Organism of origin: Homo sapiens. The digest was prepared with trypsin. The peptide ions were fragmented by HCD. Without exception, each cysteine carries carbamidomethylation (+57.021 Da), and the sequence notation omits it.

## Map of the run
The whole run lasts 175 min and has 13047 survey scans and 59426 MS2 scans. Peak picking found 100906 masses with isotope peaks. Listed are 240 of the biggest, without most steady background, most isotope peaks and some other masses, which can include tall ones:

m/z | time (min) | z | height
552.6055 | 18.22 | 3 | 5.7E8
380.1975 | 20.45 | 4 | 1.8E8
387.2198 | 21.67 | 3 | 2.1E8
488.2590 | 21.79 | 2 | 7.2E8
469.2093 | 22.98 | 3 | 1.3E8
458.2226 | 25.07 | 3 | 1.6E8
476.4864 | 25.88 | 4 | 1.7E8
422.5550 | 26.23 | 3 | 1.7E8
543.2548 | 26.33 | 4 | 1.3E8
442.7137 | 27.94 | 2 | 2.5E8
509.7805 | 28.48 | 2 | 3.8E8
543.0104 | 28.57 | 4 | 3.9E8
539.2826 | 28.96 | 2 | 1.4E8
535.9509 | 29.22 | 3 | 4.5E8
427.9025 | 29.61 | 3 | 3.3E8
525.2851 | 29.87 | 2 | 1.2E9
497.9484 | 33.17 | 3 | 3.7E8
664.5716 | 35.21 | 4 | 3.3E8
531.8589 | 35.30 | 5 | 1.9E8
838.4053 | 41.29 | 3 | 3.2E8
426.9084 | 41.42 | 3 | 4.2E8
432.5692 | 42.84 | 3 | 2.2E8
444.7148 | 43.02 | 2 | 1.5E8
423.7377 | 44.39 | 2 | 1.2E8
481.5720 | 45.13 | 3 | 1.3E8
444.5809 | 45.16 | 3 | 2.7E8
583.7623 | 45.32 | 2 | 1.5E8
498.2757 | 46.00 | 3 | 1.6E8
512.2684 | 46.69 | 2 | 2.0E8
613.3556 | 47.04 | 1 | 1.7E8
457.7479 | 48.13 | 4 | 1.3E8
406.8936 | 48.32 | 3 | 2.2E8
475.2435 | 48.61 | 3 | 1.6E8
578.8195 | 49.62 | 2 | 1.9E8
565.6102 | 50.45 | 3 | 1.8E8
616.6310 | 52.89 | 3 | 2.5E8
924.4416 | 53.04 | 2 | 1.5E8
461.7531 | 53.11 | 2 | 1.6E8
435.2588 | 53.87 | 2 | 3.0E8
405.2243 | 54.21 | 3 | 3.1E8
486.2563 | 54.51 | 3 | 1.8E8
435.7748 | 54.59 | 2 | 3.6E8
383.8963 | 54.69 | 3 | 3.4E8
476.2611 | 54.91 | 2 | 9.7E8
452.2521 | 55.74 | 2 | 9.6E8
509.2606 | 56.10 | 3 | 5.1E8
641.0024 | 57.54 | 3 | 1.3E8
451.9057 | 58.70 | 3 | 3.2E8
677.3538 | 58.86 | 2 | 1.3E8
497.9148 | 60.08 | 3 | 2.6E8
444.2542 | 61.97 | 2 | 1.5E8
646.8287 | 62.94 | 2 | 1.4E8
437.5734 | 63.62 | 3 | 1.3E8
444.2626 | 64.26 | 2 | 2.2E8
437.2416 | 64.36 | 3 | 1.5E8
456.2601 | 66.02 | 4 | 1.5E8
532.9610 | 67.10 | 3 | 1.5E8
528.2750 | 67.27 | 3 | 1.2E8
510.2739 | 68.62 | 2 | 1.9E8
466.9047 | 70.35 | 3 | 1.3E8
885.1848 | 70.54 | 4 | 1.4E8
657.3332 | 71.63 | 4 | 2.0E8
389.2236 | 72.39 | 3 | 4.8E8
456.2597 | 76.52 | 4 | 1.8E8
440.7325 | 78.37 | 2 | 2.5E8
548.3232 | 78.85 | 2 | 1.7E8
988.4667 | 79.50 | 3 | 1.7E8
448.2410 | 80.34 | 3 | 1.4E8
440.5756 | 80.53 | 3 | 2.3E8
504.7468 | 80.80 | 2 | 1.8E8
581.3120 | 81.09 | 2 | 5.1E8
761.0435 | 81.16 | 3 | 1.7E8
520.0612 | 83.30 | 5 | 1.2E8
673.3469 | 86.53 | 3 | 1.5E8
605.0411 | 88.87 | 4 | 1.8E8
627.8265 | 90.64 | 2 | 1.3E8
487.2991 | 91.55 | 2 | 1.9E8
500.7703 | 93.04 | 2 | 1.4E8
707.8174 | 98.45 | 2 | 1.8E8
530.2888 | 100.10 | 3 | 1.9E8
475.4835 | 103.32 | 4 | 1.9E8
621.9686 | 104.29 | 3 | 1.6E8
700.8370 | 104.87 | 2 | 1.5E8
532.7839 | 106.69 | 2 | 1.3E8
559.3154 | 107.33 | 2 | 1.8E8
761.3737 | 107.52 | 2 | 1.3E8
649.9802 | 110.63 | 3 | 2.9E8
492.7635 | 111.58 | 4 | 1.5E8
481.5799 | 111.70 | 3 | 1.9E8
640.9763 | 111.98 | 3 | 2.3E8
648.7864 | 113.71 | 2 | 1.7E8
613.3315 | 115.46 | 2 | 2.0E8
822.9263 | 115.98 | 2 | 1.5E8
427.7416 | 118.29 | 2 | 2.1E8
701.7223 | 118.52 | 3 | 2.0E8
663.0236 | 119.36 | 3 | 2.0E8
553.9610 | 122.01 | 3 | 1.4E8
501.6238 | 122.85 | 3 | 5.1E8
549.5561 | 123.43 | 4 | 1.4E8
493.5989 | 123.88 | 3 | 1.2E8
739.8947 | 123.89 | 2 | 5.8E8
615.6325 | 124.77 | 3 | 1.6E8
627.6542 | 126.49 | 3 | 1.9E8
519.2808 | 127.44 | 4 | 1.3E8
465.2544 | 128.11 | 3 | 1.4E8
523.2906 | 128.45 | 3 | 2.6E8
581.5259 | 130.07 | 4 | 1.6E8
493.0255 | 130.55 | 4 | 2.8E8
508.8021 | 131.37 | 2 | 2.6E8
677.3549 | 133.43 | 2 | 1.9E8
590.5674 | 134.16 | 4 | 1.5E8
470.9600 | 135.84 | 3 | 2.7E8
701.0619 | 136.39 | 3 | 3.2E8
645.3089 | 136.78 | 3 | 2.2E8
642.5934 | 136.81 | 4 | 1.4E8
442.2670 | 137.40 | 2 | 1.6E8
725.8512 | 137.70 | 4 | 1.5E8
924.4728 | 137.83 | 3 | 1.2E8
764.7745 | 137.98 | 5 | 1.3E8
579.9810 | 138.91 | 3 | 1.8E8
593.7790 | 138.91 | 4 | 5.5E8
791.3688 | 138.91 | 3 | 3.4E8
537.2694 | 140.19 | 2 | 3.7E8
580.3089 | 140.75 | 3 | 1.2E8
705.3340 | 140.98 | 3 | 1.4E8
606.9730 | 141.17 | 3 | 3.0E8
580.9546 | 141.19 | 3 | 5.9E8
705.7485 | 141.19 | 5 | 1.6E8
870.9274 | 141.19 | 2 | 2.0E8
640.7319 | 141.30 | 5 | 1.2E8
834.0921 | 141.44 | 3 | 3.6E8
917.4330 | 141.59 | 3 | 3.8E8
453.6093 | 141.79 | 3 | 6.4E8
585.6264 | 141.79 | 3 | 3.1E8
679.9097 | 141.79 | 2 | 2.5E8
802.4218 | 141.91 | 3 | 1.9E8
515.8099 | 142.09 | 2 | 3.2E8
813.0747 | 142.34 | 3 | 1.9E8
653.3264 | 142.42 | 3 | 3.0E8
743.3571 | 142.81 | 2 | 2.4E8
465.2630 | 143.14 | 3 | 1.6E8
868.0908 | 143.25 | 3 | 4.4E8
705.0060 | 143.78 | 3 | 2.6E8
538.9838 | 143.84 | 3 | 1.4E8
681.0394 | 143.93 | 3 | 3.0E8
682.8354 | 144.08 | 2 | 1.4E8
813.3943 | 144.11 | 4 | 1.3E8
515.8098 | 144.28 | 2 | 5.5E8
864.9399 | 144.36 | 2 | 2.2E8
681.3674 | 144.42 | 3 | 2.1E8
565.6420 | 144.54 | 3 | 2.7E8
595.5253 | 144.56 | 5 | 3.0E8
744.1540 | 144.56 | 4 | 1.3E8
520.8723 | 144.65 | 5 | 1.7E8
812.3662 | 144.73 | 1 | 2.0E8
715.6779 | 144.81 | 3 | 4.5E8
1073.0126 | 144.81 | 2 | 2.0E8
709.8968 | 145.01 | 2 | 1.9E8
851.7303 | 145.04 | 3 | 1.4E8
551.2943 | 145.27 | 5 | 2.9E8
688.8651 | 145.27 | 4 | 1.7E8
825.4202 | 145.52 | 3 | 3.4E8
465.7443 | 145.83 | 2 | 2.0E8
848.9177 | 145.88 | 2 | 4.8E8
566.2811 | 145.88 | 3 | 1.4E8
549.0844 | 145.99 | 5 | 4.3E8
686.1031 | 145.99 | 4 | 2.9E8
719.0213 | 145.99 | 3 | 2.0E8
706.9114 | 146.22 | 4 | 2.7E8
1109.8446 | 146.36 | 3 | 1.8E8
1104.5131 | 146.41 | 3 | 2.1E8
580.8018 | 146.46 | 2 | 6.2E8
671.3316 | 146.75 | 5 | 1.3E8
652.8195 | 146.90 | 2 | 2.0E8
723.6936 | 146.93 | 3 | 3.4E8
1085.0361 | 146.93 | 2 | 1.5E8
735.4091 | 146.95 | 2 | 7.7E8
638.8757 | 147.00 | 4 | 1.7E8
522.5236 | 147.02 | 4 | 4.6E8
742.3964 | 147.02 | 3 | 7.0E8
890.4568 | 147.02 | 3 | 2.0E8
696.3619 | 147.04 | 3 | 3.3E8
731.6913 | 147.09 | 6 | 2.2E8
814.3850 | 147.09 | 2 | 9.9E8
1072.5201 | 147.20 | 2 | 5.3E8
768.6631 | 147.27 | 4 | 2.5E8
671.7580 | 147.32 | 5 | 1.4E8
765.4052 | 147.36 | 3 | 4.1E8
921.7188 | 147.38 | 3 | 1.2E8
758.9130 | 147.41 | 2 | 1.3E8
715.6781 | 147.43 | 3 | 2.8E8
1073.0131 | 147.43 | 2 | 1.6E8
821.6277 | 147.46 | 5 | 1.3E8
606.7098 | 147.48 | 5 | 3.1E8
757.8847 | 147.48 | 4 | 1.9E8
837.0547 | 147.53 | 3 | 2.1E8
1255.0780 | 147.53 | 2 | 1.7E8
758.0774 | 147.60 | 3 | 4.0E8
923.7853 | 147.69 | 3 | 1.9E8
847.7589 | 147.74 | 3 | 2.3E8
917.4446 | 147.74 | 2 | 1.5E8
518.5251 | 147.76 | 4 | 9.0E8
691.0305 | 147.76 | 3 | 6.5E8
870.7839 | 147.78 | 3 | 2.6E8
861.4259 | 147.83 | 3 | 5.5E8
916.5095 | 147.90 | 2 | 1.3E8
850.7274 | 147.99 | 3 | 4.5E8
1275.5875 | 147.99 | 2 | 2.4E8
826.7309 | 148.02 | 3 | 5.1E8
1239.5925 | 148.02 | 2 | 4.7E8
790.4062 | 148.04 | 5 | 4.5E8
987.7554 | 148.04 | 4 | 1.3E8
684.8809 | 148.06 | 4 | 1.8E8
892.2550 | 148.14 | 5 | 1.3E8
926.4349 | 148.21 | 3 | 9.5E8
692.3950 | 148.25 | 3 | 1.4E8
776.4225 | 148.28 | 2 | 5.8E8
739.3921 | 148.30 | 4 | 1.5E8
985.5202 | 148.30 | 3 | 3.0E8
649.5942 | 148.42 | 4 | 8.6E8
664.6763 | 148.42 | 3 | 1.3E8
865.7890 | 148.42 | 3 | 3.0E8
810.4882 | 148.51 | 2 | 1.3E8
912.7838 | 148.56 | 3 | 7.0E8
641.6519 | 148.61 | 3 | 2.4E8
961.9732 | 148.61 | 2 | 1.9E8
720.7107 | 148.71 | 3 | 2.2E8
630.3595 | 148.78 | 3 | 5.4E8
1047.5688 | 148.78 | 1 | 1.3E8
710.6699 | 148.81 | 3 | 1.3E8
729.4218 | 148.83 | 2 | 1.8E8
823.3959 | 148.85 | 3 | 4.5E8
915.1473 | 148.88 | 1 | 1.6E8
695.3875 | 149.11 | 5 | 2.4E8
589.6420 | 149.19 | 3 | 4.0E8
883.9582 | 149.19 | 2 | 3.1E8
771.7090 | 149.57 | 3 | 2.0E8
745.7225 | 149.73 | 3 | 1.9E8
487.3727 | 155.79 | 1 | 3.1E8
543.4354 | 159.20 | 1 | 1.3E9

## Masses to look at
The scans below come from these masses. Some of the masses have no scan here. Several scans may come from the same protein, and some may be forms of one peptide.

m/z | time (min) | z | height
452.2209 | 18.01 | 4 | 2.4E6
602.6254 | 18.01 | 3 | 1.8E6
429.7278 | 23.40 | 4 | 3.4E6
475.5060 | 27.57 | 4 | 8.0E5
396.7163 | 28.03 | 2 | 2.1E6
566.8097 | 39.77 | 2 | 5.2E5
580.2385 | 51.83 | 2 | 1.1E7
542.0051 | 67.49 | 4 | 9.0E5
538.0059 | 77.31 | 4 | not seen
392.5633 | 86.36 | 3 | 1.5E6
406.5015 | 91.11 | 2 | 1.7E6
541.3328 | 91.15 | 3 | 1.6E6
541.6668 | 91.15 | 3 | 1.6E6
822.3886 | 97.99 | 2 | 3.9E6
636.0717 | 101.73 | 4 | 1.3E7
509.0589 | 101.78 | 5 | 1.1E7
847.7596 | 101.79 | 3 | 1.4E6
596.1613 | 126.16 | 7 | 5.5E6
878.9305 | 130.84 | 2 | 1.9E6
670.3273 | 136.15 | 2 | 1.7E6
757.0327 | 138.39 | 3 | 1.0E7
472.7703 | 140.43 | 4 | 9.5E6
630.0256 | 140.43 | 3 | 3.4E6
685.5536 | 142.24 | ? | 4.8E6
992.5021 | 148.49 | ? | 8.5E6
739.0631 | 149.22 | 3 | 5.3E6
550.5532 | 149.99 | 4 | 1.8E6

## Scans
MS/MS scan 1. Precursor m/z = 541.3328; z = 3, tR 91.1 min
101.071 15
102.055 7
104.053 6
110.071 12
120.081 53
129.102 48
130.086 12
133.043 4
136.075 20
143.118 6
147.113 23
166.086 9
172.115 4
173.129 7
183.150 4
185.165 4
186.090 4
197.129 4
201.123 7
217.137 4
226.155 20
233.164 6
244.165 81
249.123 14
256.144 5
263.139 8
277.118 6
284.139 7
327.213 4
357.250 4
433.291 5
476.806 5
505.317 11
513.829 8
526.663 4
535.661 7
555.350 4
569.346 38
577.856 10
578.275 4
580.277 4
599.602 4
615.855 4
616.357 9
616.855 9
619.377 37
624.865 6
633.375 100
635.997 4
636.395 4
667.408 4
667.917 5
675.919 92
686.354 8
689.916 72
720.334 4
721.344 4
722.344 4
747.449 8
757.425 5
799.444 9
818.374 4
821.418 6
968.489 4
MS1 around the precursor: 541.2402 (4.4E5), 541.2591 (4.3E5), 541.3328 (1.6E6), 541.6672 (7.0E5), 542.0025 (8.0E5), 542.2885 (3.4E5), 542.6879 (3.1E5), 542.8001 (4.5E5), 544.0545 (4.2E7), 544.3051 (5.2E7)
Top hit: RLNIRVISGQQLPK
Certainty: 0.99
Close rivals: none close
From: 1-phosphatidylinositol 4,5-bisphosphate phosphodiesterase delta-1 (PLCD1, P51178)
Ions assigned: 147.113 y1, 244.165 y2, 357.250 y3, 757.425 y7, 327.213 b5++, 433.291 b7++, 476.806 b8++, 505.317 b9++, 569.346 b10++, 633.375 b11++, 689.916 b12++, 129.102 y1-H2O, 130.086 y1-NH3, 226.155 y2-H2O, 636.395 b5-NH3, 624.865 b11-NH3++, 535.661 p-NH3+++, 173.129 IS-CO internal, 201.123 IS internal, 101.071 imm Q

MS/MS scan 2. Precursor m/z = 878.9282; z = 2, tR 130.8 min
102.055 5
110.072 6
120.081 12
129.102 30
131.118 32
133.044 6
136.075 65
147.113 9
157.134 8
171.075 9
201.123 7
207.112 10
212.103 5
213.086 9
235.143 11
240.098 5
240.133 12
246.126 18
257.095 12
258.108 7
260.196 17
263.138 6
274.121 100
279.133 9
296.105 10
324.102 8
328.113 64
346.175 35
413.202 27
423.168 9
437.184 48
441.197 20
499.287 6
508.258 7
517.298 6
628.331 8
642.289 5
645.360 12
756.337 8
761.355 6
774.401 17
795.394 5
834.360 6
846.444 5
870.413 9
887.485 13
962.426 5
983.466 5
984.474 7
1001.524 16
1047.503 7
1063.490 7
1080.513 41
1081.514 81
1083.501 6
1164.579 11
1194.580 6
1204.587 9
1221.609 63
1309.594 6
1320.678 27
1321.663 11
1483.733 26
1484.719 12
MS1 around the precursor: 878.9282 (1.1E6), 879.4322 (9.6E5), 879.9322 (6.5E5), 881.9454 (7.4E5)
Top hit: LCYVGYNIEQEQKL
Certainty: 0.99
Close rivals: none close
From: Actin-related protein 2 (ACTR2, P61160)
Ions assigned: 260.196 y2, 517.298 y4, 645.360 y5, 774.401 y6, 887.485 y7, 1001.524 y8, 1164.579 y9, 1221.609 y10, 1320.678 y11, 1483.733 y12, 274.121 b2, 437.184 b3, 756.337 b6, 983.466 b8, 499.287 y4-H2O, 628.331 y5-NH3, 1204.587 y10-NH3, 246.126 a2, 870.413 p-NH3++, 235.143 YV-CO internal, 240.098 EQ-H2O internal, 258.108 EQ internal, 263.138 YV internal, 296.105 CY-CO internal, 324.102 CY internal, 423.168 CYV internal, 102.055 imm E, 133.044 imm C(cam), 136.075 imm Y

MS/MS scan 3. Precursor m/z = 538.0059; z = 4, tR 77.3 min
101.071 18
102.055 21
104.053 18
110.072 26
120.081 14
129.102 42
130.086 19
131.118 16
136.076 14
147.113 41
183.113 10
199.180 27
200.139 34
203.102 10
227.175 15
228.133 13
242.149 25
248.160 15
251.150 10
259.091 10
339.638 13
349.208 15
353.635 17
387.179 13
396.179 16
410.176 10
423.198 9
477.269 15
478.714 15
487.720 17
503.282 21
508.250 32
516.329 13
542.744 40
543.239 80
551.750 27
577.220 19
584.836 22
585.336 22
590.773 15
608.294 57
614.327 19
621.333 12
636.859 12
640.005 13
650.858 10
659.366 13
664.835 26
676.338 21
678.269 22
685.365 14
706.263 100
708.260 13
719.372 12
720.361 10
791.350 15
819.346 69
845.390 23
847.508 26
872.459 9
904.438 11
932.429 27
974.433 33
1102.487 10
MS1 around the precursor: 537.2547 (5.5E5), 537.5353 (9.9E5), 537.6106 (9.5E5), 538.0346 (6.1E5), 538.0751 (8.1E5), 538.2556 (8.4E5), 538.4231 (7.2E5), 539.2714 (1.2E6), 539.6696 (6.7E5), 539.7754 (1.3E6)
Top hit: MRECELLLQECAHQTTK at M+2
Certainty: 0.99
Close rivals: none close
From: SEC14-like protein 2 (SEC14L2, O76054)
Ions assigned: 147.113 y1, 248.160 y2, 349.208 y3, 477.269 y4, 614.327 y5, 685.365 y6, 845.390 y7, 423.198 y7++, 974.433 y8, 487.720 y8++, 1102.487 y9, 551.750 y9++, 608.294 y10++, 664.835 y11++, 577.220 b4, 706.263 b5, 353.635 b5++, 819.346 b6, 410.176 b6++, 932.429 b7, 129.102 y1-H2O, 130.086 y1-NH3, 478.714 y8-H2O++, 542.744 y9-H2O++, 543.239 y9-NH3++, 678.269 a5, 791.350 a6, 904.438 a7, 199.180 LL-CO internal, 203.102 TT internal, 227.175 LL internal, 242.149 LQ internal, 101.071 imm Q, 102.055 imm E, 104.053 imm M, 110.072 imm H

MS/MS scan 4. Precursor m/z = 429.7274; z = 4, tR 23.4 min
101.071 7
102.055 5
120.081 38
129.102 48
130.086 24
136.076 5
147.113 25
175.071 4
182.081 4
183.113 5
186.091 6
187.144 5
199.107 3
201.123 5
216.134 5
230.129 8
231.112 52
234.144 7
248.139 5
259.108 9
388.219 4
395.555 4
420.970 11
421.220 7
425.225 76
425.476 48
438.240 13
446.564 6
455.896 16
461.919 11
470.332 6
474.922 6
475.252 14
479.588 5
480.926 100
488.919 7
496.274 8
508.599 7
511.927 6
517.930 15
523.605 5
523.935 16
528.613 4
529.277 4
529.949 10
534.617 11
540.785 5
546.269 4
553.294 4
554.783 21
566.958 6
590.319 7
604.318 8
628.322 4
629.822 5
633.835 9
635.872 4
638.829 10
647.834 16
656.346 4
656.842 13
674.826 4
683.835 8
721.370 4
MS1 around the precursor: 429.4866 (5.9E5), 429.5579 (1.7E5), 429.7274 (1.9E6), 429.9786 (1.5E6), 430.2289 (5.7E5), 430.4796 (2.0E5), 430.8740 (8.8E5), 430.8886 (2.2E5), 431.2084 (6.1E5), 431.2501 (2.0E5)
Top hit: unknown

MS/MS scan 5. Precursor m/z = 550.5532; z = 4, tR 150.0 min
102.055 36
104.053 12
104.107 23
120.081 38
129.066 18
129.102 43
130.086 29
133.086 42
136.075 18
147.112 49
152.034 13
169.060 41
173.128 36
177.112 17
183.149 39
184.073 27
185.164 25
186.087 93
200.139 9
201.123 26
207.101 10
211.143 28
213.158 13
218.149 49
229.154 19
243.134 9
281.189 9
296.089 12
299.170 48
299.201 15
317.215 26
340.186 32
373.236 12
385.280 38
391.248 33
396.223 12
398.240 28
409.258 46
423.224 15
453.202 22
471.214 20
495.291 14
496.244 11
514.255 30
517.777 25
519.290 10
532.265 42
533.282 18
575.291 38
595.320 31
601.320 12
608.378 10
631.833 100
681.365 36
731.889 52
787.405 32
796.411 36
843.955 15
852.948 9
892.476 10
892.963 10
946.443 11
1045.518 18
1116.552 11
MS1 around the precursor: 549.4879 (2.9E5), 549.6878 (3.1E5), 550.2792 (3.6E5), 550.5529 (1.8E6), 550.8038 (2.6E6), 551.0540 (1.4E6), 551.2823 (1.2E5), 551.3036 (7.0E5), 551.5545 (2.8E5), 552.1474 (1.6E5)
Top hit: GQLVPLETVLDMLRDAMVAK
Certainty: 0.99
Close rivals: none close
From: Adenylate kinase isoenzyme 1 (AK1, P00568)
Ions assigned: 147.112 y1, 218.149 y2, 317.215 y3, 519.290 y5, 517.777 y9++, 575.291 y10++, 631.833 y11++, 681.365 y12++, 731.889 y13++, 796.411 y14++, 852.948 y15++, 601.320 y16+++, 186.087 b2, 299.170 b3, 398.240 b4, 495.291 b5, 608.378 b6, 129.102 y1-H2O, 130.086 y1-NH3, 200.139 y2-H2O, 201.123 y2-NH3, 787.405 y14-H2O++, 843.955 y15-H2O++, 892.476 y16-H2O++, 892.963 y16-NH3++, 169.060 b2-NH3, 183.149 PL-CO internal, 185.164 LV-CO internal, 211.143 PL internal, 213.158 LV internal, 243.134 LE internal, 340.186 PLE internal, 102.055 imm E, 104.053 imm M

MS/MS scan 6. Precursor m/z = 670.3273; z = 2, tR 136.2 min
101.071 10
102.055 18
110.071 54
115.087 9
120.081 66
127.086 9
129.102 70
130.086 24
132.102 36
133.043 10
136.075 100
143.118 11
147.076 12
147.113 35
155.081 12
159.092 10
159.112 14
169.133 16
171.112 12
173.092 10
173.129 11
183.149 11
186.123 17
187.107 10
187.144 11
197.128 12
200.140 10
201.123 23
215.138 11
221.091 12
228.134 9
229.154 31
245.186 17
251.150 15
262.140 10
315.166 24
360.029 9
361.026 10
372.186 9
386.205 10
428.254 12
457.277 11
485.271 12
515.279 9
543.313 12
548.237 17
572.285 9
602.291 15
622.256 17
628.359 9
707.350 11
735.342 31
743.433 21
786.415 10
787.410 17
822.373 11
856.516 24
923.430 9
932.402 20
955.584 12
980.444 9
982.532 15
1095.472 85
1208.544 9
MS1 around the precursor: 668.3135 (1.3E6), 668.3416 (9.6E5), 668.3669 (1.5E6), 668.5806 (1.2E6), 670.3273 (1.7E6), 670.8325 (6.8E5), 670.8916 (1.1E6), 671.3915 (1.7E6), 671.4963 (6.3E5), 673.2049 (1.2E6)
Top hit: YGYTHLSTGDLL
Certainty: 0.99
Close rivals: none close
From: Adenylate kinase isoenzyme 1 (AK1, P00568)
Ions assigned: 132.102 y1, 245.186 y2, 221.091 b2, 622.256 b5, 735.342 b6, 822.373 b7, 923.430 b8, 980.444 b9, 1095.472 b10, 548.237 b10++, 1208.544 b11, 707.350 a6, 110.071 imm H, 136.075 imm Y

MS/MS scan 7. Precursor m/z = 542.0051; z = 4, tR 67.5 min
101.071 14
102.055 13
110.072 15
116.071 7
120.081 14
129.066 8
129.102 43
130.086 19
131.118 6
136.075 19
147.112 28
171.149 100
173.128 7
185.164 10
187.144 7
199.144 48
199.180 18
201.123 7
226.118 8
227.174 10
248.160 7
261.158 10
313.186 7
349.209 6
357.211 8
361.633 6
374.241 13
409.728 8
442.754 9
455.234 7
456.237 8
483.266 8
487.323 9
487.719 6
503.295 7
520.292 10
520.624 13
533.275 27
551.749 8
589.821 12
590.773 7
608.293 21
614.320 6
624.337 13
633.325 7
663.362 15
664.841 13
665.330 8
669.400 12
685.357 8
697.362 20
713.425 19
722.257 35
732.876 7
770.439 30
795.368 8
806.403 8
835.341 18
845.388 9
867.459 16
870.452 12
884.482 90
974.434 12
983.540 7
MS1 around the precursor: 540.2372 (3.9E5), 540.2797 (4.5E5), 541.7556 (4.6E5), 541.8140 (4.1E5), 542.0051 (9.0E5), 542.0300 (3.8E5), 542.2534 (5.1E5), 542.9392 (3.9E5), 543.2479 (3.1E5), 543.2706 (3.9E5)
Top hit: M[+15.9949]RECELLLQECAHQTTK at M+2
Certainty: 0.99
Close rivals: none close
From: SEC14-like protein 2 (SEC14L2, O76054)
Ions assigned: 147.112 y1, 248.160 y2, 349.209 y3, 614.320 y5, 685.357 y6, 845.388 y7, 974.434 y8, 487.719 y8++, 551.749 y9++, 608.293 y10++, 664.841 y11++, 722.257 b5, 361.633 b5++, 835.341 b6, 129.102 y1-H2O, 130.086 y1-NH3, 116.071 y2-NH3++, 101.071 imm Q, 102.055 imm E, 110.072 imm H

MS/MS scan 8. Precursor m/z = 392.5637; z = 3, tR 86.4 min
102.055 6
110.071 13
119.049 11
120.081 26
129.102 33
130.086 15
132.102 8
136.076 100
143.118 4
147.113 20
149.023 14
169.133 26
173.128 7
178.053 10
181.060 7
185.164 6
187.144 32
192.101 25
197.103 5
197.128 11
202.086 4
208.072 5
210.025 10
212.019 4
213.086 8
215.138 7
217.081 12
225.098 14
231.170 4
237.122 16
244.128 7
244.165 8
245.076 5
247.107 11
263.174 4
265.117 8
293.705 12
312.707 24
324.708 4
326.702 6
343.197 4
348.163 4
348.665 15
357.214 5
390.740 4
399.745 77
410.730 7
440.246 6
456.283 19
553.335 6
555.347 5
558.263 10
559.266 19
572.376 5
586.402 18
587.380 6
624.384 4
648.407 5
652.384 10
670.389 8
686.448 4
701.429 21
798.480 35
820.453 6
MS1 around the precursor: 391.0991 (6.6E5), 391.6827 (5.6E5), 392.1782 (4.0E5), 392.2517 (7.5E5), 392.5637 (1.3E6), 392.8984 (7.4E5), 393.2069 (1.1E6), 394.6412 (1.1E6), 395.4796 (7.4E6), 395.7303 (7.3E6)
Top hit: YTLPDGRIIK
Certainty: 0.99
Close rivals: none close
From: Actin-related protein 2 (ACTR2, P61160)
Ions assigned: 147.113 y1, 187.144 y3++, 586.402 y5, 293.705 y5++, 701.429 y6, 798.480 y7, 399.745 y7++, 456.283 y8++, 265.117 b2, 129.102 y1-H2O, 130.086 y1-NH3, 390.740 y7-H2O++, 247.107 b2-H2O, 237.122 a2, 197.128 TL-H2O internal, 213.086 PD internal, 215.138 TL internal, 136.076 imm Y

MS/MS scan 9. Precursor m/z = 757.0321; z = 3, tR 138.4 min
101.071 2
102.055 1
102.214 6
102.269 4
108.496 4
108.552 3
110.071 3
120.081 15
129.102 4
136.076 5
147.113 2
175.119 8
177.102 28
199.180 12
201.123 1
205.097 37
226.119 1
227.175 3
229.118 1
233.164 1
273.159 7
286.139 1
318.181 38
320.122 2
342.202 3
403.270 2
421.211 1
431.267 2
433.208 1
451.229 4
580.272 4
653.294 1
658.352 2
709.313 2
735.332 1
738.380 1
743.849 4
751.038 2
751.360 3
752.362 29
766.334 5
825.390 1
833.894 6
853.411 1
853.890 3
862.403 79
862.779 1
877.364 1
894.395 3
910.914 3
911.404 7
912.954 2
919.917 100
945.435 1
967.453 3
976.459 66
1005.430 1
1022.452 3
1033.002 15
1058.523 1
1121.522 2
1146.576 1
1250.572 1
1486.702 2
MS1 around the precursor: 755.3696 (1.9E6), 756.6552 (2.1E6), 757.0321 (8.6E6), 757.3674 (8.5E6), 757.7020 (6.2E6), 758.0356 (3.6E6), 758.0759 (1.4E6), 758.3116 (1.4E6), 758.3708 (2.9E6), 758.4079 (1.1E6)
Top hit: GFLIDGYPREVQQGEEFER
Certainty: 0.99
Close rivals: none close
From: Adenylate kinase isoenzyme 1 (AK1, P00568)
Ions assigned: 175.119 y1, 451.229 y3, 226.119 y3++, 580.272 y4, 709.313 y5, 766.334 y6, 894.395 y7, 1022.452 y8, 1121.522 y9, 1250.572 y10, 752.362 y12++, 833.894 y13++, 862.403 y14++, 919.917 y15++, 976.459 y16++, 1033.002 y17++, 205.097 b2, 318.181 b3, 431.267 b4, 877.364 y7-NH3, 1005.430 y8-NH3, 1486.702 y12-NH3, 743.849 y12-NH3++, 853.890 y14-NH3++, 910.914 y15-H2O++, 911.404 y15-NH3++, 967.453 y16-H2O++, 177.102 a2, 403.270 a4, 751.360 p-NH3+++, 199.180 LI-CO internal, 201.123 ID-CO internal, 227.175 LI internal, 229.118 ID internal, 286.139 IDG internal, 342.202 LID internal, 101.071 imm Q, 102.055 imm E, 120.081 imm F, 136.076 imm Y

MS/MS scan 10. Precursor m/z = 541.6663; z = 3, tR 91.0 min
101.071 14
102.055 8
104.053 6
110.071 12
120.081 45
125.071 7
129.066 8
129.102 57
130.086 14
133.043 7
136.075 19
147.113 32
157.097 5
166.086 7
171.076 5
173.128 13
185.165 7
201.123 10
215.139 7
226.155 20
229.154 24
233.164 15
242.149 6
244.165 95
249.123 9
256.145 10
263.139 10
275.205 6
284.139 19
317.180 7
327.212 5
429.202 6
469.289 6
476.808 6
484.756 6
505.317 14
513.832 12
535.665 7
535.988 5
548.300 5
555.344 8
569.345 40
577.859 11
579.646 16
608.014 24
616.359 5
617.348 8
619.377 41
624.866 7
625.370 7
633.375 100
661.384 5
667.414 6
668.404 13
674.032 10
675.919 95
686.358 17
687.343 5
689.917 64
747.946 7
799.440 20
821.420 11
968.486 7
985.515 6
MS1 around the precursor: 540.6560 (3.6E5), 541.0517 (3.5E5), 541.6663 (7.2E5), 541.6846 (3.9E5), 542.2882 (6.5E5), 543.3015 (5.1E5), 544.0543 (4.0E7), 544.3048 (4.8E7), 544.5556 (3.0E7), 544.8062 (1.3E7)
Top hit: RLNIRVISGQQLPK at M+1
Certainty: 0.99
Close rivals: none close
From: 1-phosphatidylinositol 4,5-bisphosphate phosphodiesterase delta-1 (PLCD1, P51178)
Ions assigned: 147.113 y1, 244.165 y2, 327.212 b5++, 476.808 b8++, 505.317 b9++, 569.345 b10++, 633.375 b11++, 689.917 b12++, 129.102 y1-H2O, 130.086 y1-NH3, 226.155 y2-H2O, 624.866 b11-NH3++, 101.071 imm Q, 625.370 b11-NH3++ isotope

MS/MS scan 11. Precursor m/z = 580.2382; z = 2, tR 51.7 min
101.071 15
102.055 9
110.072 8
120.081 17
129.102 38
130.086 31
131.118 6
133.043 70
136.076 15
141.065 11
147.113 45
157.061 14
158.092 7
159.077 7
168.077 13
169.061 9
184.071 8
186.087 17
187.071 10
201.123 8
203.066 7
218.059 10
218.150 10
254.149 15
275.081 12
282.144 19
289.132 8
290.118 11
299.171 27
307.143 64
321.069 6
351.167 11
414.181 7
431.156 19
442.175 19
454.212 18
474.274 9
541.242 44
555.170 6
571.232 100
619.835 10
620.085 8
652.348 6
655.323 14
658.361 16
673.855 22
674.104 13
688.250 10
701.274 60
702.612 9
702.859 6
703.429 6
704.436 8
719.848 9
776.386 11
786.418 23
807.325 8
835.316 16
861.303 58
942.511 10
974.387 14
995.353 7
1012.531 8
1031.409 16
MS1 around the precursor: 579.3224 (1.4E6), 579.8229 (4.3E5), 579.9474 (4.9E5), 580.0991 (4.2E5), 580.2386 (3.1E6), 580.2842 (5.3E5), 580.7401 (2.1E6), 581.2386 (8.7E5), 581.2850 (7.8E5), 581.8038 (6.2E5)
Top hit: QGLCCSFCK
Certainty: 0.99
Close rivals: none close
From: Diacylglycerol kinase beta (DGKB, Q9Y6T7)
Ions assigned: 147.113 y1, 307.143 y2, 454.212 y3, 541.242 y4, 701.274 y5, 861.303 y6, 431.156 y6++, 974.387 y7, 1031.409 y8, 186.087 b2, 299.171 b3, 129.102 y1-H2O, 130.086 y1-NH3, 289.132 y2-H2O, 290.118 y2-NH3, 168.077 b2-H2O, 169.061 b2-NH3, 282.144 b3-NH3, 442.175 b4-NH3, 688.250 b6-H2O, 835.316 b7-H2O, 995.353 b8-H2O, 101.071 a1, 158.092 a2, 571.232 p-H2O++, 321.069 CC internal, 555.170 CCSF internal, 120.081 imm F, 133.043 imm C(cam)
Probable second peptide in the scan: GCGVGAPSPMVK, 2+, precursor 580.28. Ions: 218.059 b2, 275.081 b3, 474.274 y4, 658.361 y6, 786.418 y8, 942.511 y10

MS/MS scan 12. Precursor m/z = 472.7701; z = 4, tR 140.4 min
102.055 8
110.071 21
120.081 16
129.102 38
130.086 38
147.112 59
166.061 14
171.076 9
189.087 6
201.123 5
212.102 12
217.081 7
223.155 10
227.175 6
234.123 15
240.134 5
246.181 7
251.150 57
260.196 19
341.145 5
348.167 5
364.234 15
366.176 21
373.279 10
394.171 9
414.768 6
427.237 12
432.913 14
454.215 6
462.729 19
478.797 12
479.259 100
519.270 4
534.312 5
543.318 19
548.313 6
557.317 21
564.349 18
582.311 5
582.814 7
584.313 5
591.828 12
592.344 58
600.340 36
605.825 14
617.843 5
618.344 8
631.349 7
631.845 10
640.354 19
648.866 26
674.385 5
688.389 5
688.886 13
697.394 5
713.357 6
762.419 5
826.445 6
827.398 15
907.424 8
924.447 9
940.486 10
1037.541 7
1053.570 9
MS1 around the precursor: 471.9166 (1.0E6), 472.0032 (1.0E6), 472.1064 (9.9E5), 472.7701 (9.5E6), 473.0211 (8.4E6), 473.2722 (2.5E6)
Top hit: IHIDLPNEQARLDILK
Certainty: 0.99
Close rivals: none close
From: 26S proteasome regulatory subunit 10B (PSMC6, P62333)
Ions assigned: 147.112 y1, 260.196 y2, 373.279 y3, 414.768 y7++, 478.797 y8++, 543.318 y9++, 600.340 y10++, 648.866 y11++, 432.913 y11+++, 251.150 b2, 364.234 b3, 479.259 b4, 240.134 b4++, 592.344 b5, 129.102 y1-H2O, 130.086 y1-NH3, 534.312 y9-H2O++, 591.828 y10-NH3++, 640.354 y11-NH3++, 223.155 a2, 564.349 a5, 212.102 PN internal, 227.175 IL internal, 341.145 PNE internal, 366.176 HID internal, 102.055 imm E, 110.071 imm H

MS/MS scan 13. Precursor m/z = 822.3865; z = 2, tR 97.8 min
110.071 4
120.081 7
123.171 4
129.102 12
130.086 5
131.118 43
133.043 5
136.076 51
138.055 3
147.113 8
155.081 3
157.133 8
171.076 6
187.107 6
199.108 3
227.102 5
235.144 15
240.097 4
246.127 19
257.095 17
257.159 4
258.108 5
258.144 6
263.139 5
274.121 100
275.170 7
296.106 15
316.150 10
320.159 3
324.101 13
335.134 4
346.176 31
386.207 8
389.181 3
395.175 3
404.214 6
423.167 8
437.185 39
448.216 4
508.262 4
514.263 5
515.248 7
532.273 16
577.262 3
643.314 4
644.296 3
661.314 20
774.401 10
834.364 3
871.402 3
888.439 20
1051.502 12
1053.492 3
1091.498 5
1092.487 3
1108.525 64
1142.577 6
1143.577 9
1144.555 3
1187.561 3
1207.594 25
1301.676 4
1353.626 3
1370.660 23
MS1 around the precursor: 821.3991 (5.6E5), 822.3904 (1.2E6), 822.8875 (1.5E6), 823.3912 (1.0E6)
Compared with scan 2, this peptide measures about 113.08 Da lighter. The peaks in common include that scan's b2 and b3. Shifted by that mass: that scan's y2 to 147.113 (y1 here), y4 to 404.214 (y3 here), y5 to 532.273 (y4 here), y6 to 661.314 (y5 here), y7 to 774.401 (y6 here).
Top hit: LCYVGYNIEQEQK
Certainty: 0.99
Close rivals: none close
From: Actin-related protein 2 (ACTR2, P61160)
Ions assigned: 147.113 y1, 275.170 y2, 404.214 y3, 532.273 y4, 661.314 y5, 774.401 y6, 888.439 y7, 1051.502 y8, 1108.525 y9, 1207.594 y10, 1370.660 y11, 274.121 b2, 437.185 b3, 129.102 y1-H2O, 130.086 y1-NH3, 257.159 y2-H2O, 258.144 y2-NH3, 386.207 y3-H2O, 514.263 y4-H2O, 515.248 y4-NH3, 1091.498 y9-NH3, 1353.626 y11-NH3, 246.127 a2, 235.144 YV-CO internal, 240.097 EQ-H2O internal, 258.108 EQ internal, 263.139 YV internal, 296.106 CY-CO internal, 320.159 YVG internal, 324.101 CY internal, 335.134 GYN internal, 423.167 CYV internal, 448.216 GYNI internal, 133.043 imm C(cam), 136.076 imm Y

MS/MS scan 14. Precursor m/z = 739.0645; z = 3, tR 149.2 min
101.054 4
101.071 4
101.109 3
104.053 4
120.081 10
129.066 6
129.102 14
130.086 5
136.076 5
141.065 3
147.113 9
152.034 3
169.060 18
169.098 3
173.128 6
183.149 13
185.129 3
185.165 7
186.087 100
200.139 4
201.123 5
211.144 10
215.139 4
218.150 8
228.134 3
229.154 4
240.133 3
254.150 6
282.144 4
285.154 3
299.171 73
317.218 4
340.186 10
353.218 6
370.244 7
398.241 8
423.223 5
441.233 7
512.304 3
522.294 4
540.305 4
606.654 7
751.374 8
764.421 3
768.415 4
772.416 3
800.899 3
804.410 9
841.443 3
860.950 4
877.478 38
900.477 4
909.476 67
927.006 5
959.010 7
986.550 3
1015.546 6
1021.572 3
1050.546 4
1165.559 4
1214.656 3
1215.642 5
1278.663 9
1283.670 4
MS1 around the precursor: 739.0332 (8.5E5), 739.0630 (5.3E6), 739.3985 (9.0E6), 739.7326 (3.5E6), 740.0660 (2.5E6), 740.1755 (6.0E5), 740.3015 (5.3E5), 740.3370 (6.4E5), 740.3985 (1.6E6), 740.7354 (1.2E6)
Relative to scan 5, the neutral mass is about 15.99 Da heavier. The peaks in common include that scan's b2, b3, b4, y1, y2 and y3. Moved by the same mass, divided by the ion's charge: scan 5's y14++ to 804.410, y15++ to 860.950.
Top hit: GQLVPLETVLDM[+15.9949]LRDAMVAK
Certainty: 0.90
Close rivals: GQLVPLETVLDMLRDAM[+15.9949]VAK, 0.10
Same sequence; the site is what is uncertain.
From: Adenylate kinase isoenzyme 1 (AK1, P00568)
Ions assigned for the first candidate: 147.113 y1, 218.150 y2, 317.218 y3, 1050.546 y9, 1165.559 y10, 1278.663 y11, 804.410 y14++, 860.950 y15++, 909.476 y16++, 959.010 y17++, 1015.546 y18++, 186.087 b2, 299.171 b3, 398.241 b4, 129.102 y1-H2O, 130.086 y1-NH3, 200.139 y2-H2O, 201.123 y2-NH3, 772.416 y7-H2O, 986.550 y9-CH4SO, 1214.656 y11-CH4SO, 877.478 y16-CH4SO++, 900.477 y16-H2O++, 927.006 y17-CH4SO++, 169.060 b2-NH3, 282.144 b3-NH3, 370.244 a4, 183.149 PL-CO internal, 211.144 PL internal, 340.186 PLE internal, 441.233 PLET internal, 540.305 PLETV internal, 101.071 imm Q, 104.053 imm M

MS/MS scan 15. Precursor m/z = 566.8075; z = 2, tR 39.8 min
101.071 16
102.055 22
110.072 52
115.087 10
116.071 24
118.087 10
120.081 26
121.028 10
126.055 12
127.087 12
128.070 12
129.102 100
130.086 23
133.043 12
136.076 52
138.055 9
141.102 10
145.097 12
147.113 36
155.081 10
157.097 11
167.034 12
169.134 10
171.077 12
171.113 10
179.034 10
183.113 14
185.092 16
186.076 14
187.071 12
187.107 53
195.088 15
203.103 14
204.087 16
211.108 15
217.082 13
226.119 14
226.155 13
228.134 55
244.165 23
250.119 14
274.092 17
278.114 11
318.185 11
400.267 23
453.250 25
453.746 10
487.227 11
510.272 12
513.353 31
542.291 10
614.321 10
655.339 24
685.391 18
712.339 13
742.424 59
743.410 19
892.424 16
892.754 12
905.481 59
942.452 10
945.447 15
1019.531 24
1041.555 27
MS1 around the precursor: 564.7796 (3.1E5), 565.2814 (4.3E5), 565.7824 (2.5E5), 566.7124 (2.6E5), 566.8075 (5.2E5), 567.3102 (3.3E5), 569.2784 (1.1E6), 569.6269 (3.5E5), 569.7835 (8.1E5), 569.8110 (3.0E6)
Top hit: INYGGDIPRK
Certainty: 0.99
Close rivals: none close
From: SEC14-like protein 2 (SEC14L2, O76054)
Ions assigned: 147.113 y1, 400.267 y3, 513.353 y4, 685.391 y6, 742.424 y7, 905.481 y8, 453.250 y8++, 1019.531 y9, 510.272 y9++, 228.134 b2, 129.102 y1-H2O, 130.086 y1-NH3, 211.108 b2-NH3, 487.227 b5-H2O, 278.114 YGG internal, 136.076 imm Y

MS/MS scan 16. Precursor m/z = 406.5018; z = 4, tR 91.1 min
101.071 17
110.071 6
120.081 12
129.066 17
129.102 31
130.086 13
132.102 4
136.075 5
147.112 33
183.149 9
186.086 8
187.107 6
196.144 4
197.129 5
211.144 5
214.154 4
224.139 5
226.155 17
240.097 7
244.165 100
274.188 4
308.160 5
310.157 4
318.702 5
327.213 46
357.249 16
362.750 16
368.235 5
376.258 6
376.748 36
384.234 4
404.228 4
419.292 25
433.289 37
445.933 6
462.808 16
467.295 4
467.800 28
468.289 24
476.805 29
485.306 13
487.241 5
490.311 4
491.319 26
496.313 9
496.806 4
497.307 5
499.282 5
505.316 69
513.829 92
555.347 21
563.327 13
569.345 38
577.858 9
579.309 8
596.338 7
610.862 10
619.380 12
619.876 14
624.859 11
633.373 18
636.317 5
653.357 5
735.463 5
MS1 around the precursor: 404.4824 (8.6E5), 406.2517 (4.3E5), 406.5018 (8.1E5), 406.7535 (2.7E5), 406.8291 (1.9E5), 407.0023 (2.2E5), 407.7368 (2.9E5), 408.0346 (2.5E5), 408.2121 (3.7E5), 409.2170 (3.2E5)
Top hit: RLNIRVISGQQLPK at M+1
Certainty: 0.99
Close rivals: none close
From: 1-phosphatidylinositol 4,5-bisphosphate phosphodiesterase delta-1 (PLCD1, P51178)
Ions assigned: 147.112 y1, 244.165 y2, 357.249 y3, 485.306 y4, 619.876 y11++, 384.234 b3, 327.213 b5++, 376.748 b6++, 433.289 b7++, 476.805 b8++, 505.316 b9++, 569.345 b10++, 633.373 b11++, 129.102 y1-H2O, 130.086 y1-NH3, 226.155 y2-H2O, 467.295 y4-H2O, 596.338 y5-NH3, 653.357 y6-NH3, 318.702 b5-NH3++, 735.463 b6-NH3, 368.235 b6-NH3++, 467.800 b8-H2O++, 496.313 b9-H2O++, 496.806 b9-NH3++, 624.859 b11-NH3++, 183.149 LP-CO internal, 186.086 GQ internal, 211.144 LP internal, 101.071 imm Q, 497.307 b9-NH3++ isotope

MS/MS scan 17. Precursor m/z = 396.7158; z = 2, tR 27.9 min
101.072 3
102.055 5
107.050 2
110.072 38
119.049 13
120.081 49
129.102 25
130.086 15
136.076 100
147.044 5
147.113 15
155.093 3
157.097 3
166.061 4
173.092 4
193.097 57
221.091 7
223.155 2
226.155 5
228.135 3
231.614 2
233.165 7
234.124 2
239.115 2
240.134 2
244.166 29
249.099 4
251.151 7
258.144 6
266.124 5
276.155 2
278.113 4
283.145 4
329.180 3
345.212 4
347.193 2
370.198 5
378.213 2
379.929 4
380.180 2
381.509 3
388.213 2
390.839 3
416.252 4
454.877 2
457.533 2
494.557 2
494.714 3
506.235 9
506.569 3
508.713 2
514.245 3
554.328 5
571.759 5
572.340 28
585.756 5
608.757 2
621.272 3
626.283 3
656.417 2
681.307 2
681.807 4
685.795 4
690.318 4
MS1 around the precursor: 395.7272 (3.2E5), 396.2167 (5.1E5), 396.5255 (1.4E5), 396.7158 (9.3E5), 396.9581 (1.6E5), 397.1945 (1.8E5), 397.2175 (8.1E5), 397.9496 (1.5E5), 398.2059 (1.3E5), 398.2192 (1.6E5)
Top hit: GYGVATPK
Certainty: 0.99
Close rivals: none close
From: Glutamate receptor 3 (GRIA3, P42263) (or a close relative)
Ions assigned: 147.113 y1, 244.166 y2, 345.212 y3, 416.252 y4, 572.340 y6, 221.091 b2, 278.113 b3, 129.102 y1-H2O, 130.086 y1-NH3, 226.155 y2-H2O, 554.328 y6-H2O, 193.097 a2, 157.097 GV internal, 173.092 AT internal, 228.135 GVA internal, 329.180 GVAT internal, 136.076 imm Y

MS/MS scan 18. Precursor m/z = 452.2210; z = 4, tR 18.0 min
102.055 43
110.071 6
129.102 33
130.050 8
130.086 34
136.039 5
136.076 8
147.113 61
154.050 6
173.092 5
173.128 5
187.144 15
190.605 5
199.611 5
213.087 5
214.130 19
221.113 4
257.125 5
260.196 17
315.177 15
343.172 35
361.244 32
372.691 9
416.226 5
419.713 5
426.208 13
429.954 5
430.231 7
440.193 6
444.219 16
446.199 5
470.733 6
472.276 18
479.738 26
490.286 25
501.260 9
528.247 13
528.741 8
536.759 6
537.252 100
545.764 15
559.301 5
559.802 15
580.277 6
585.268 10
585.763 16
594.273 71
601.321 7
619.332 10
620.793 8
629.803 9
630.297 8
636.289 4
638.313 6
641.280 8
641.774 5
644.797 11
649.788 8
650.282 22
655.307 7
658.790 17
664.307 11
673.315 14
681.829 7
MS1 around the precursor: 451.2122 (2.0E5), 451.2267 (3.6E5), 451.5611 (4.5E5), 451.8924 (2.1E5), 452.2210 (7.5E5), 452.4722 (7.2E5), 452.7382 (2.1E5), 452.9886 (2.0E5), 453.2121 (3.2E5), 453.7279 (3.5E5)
Top hit: RGETSGRVDDNEETIK
Certainty: 0.99
Close rivals: none close
From: Adenylate kinase isoenzyme 1 (AK1, P00568)
Ions assigned: 147.113 y1, 260.196 y2, 361.244 y3, 490.286 y4, 619.332 y5, 638.313 y11++, 681.829 y12++, 214.130 b2, 343.172 b3, 444.219 b4, 372.691 b7++, 479.738 b9++, 537.252 b10++, 594.273 b11++, 658.790 b12++, 129.102 y1-H2O, 130.086 y1-NH3, 472.276 y4-H2O, 601.321 y5-H2O, 629.803 y11-NH3++, 673.315 y12-NH3++, 426.208 b4-H2O, 257.125 b5-H2O++, 470.733 b9-H2O++, 528.247 b10-H2O++, 528.741 b10-NH3++, 585.268 b11-H2O++, 585.763 b11-NH3++, 649.788 b12-H2O++, 650.282 b12-NH3++, 315.177 a3, 416.226 a4, 102.055 imm E

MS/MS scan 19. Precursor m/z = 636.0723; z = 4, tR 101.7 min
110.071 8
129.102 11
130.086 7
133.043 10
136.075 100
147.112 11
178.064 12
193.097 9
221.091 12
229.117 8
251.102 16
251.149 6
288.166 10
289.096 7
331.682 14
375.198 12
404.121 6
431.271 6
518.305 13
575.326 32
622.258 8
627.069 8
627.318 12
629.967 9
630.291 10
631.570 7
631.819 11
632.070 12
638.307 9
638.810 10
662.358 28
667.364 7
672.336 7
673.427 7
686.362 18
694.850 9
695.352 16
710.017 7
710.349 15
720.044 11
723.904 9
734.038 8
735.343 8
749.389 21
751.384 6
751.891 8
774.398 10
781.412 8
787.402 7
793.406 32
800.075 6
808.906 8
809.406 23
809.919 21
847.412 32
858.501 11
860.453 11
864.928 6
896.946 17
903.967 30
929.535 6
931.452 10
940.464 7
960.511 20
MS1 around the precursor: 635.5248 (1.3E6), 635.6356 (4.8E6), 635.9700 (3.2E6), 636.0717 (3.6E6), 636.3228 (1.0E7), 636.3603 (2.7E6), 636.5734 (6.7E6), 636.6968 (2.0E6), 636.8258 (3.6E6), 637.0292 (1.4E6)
Compared with scan 6, this peptide measures about 1201.62 Da heavier. Shared peaks include scan 6's b2, b5 and b6.
Top hit: YGYTHLSTGDLLRSEVSSGSARGK
Certainty: 0.99
Close rivals: none close
From: Adenylate kinase isoenzyme 1 (AK1, P00568)
Ions assigned: 147.112 y1, 431.271 y4, 518.305 y5, 575.326 y6, 288.166 y6++, 662.358 y7, 331.682 y7++, 749.389 y8, 375.198 y8++, 667.364 y13++, 723.904 y14++, 781.412 y15++, 860.453 y17++, 903.967 y18++, 960.511 y19++, 686.362 y20+++, 720.044 y21+++, 774.398 y22+++, 793.406 y23+++, 221.091 b2, 622.258 b5, 735.343 b6, 847.412 b15++, 896.946 b16++, 940.464 b17++, 129.102 y1-H2O, 130.086 y1-NH3, 931.452 b17-H2O++, 193.097 a2, 631.570 p-H2O++++, 631.819 p-NH3++++, 229.117 DL internal, 251.149 HL internal, 110.071 imm H, 136.075 imm Y, 632.070 p-NH3++++ isotope

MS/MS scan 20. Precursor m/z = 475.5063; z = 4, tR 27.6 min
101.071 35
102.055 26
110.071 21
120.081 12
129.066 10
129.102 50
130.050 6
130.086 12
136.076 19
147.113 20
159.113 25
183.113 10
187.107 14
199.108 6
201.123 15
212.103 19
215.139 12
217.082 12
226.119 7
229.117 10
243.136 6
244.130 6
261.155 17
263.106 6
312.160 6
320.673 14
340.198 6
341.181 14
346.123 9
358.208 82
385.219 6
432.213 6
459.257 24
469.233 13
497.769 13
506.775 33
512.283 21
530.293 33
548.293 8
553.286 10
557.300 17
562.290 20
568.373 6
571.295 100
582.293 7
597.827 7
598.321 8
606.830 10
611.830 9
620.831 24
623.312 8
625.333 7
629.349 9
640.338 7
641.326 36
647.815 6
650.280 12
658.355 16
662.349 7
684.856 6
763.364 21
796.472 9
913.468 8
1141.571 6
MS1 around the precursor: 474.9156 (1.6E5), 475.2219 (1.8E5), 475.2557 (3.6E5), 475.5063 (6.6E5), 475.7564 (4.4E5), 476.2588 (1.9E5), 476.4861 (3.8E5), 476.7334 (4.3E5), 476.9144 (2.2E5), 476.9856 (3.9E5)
Top hit: VERKPSVSEEVQATPNK at M+1
Certainty: 0.99
Close rivals: none close
From: G patch domain-containing protein 8 (GPATCH8, Q9UKJ3)
Ions assigned: 147.113 y1, 261.155 y2, 358.208 y3, 459.257 y4, 530.293 y5, 658.355 y6, 557.300 y15+++, 229.117 b2, 385.219 b3, 796.472 b7, 506.775 b9++, 1141.571 b10, 571.295 b10++, 620.831 b11++, 684.856 b12++, 129.102 y1-H2O, 130.086 y1-NH3, 244.130 y2-NH3, 341.181 y3-NH3, 512.283 y5-H2O, 640.338 y6-H2O, 641.326 y6-NH3, 320.673 y6-H2O++, 340.198 b6-H2O++, 497.769 b9-H2O++, 562.290 b10-H2O++, 611.830 b11-H2O++, 201.123 a2, 159.113 SV-CO internal, 187.107 SV internal, 199.108 TP internal, 212.103 PN internal, 217.082 SE internal, 346.123 SEE internal, 101.071 imm Q, 102.055 imm E

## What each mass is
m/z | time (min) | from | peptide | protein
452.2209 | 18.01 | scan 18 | RGETSGRVDDNEETIK | AK1
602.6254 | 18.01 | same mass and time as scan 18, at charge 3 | RGETSGRVDDNEETIK | AK1
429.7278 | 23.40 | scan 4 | unlabelled | -
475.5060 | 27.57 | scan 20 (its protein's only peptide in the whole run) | VERKPSVSEEVQATPNK at M+1 | GPATCH8 (rests on one peptide)
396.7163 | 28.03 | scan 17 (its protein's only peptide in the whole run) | GYGVATPK | GRIA3 (or a close relative) (rests on one peptide)
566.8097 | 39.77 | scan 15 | INYGGDIPRK | SEC14L2
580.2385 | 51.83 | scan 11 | QGLCCSFCK | DGKB
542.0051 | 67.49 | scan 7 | M[+15.9949]RECELLLQECAHQTTK at M+2 | SEC14L2
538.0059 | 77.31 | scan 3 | MRECELLLQECAHQTTK at M+2 | SEC14L2
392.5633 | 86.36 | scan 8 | YTLPDGRIIK | ACTR2
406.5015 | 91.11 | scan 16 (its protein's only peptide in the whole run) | RLNIRVISGQQLPK at M+1 | PLCD1 (rests on one peptide)
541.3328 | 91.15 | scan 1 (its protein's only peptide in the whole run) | RLNIRVISGQQLPK | PLCD1 (rests on one peptide)
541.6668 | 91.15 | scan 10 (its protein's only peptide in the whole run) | RLNIRVISGQQLPK at M+1 | PLCD1 (rests on one peptide)
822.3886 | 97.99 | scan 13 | LCYVGYNIEQEQK | ACTR2
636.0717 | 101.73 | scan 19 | YGYTHLSTGDLLRSEVSSGSARGK | AK1
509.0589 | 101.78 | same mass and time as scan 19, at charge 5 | YGYTHLSTGDLLRSEVSSGSARGK | AK1
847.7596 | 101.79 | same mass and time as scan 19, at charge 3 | YGYTHLSTGDLLRSEVSSGSARGK | AK1
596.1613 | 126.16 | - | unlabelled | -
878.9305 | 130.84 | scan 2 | LCYVGYNIEQEQKL | ACTR2
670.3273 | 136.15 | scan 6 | YGYTHLSTGDLL | AK1
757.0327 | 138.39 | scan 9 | GFLIDGYPREVQQGEEFER | AK1
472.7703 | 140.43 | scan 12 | IHIDLPNEQARLDILK | PSMC6
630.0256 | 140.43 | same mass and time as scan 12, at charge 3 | IHIDLPNEQARLDILK | PSMC6
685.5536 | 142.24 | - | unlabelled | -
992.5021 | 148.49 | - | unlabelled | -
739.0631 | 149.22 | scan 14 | GQLVPLETVLDM[+15.9949]LRDAMVAK (site uncertain) | AK1
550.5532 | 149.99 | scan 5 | GQLVPLETVLDMLRDAMVAK | AK1

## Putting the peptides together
- Scans 2, 8 and 13: 3 peptides of Actin-related protein 2 (ACTR2, P61160). These scans cover residues 220-233 and 244-253 of its 394 residues.
- Scans 3, 7 and 15: 2 peptides of SEC14-like protein 2 (SEC14L2, O76054). These scans cover residues 125-141 and 258-267 of its 403 residues.
- Scans 5, 6, 9, 14, 18 and 19: 5 peptides of Adenylate kinase isoenzyme 1 (AK1, P00568). These scans cover residues 32-55, 64-83, 89-107 and 132-147 of its 194 residues.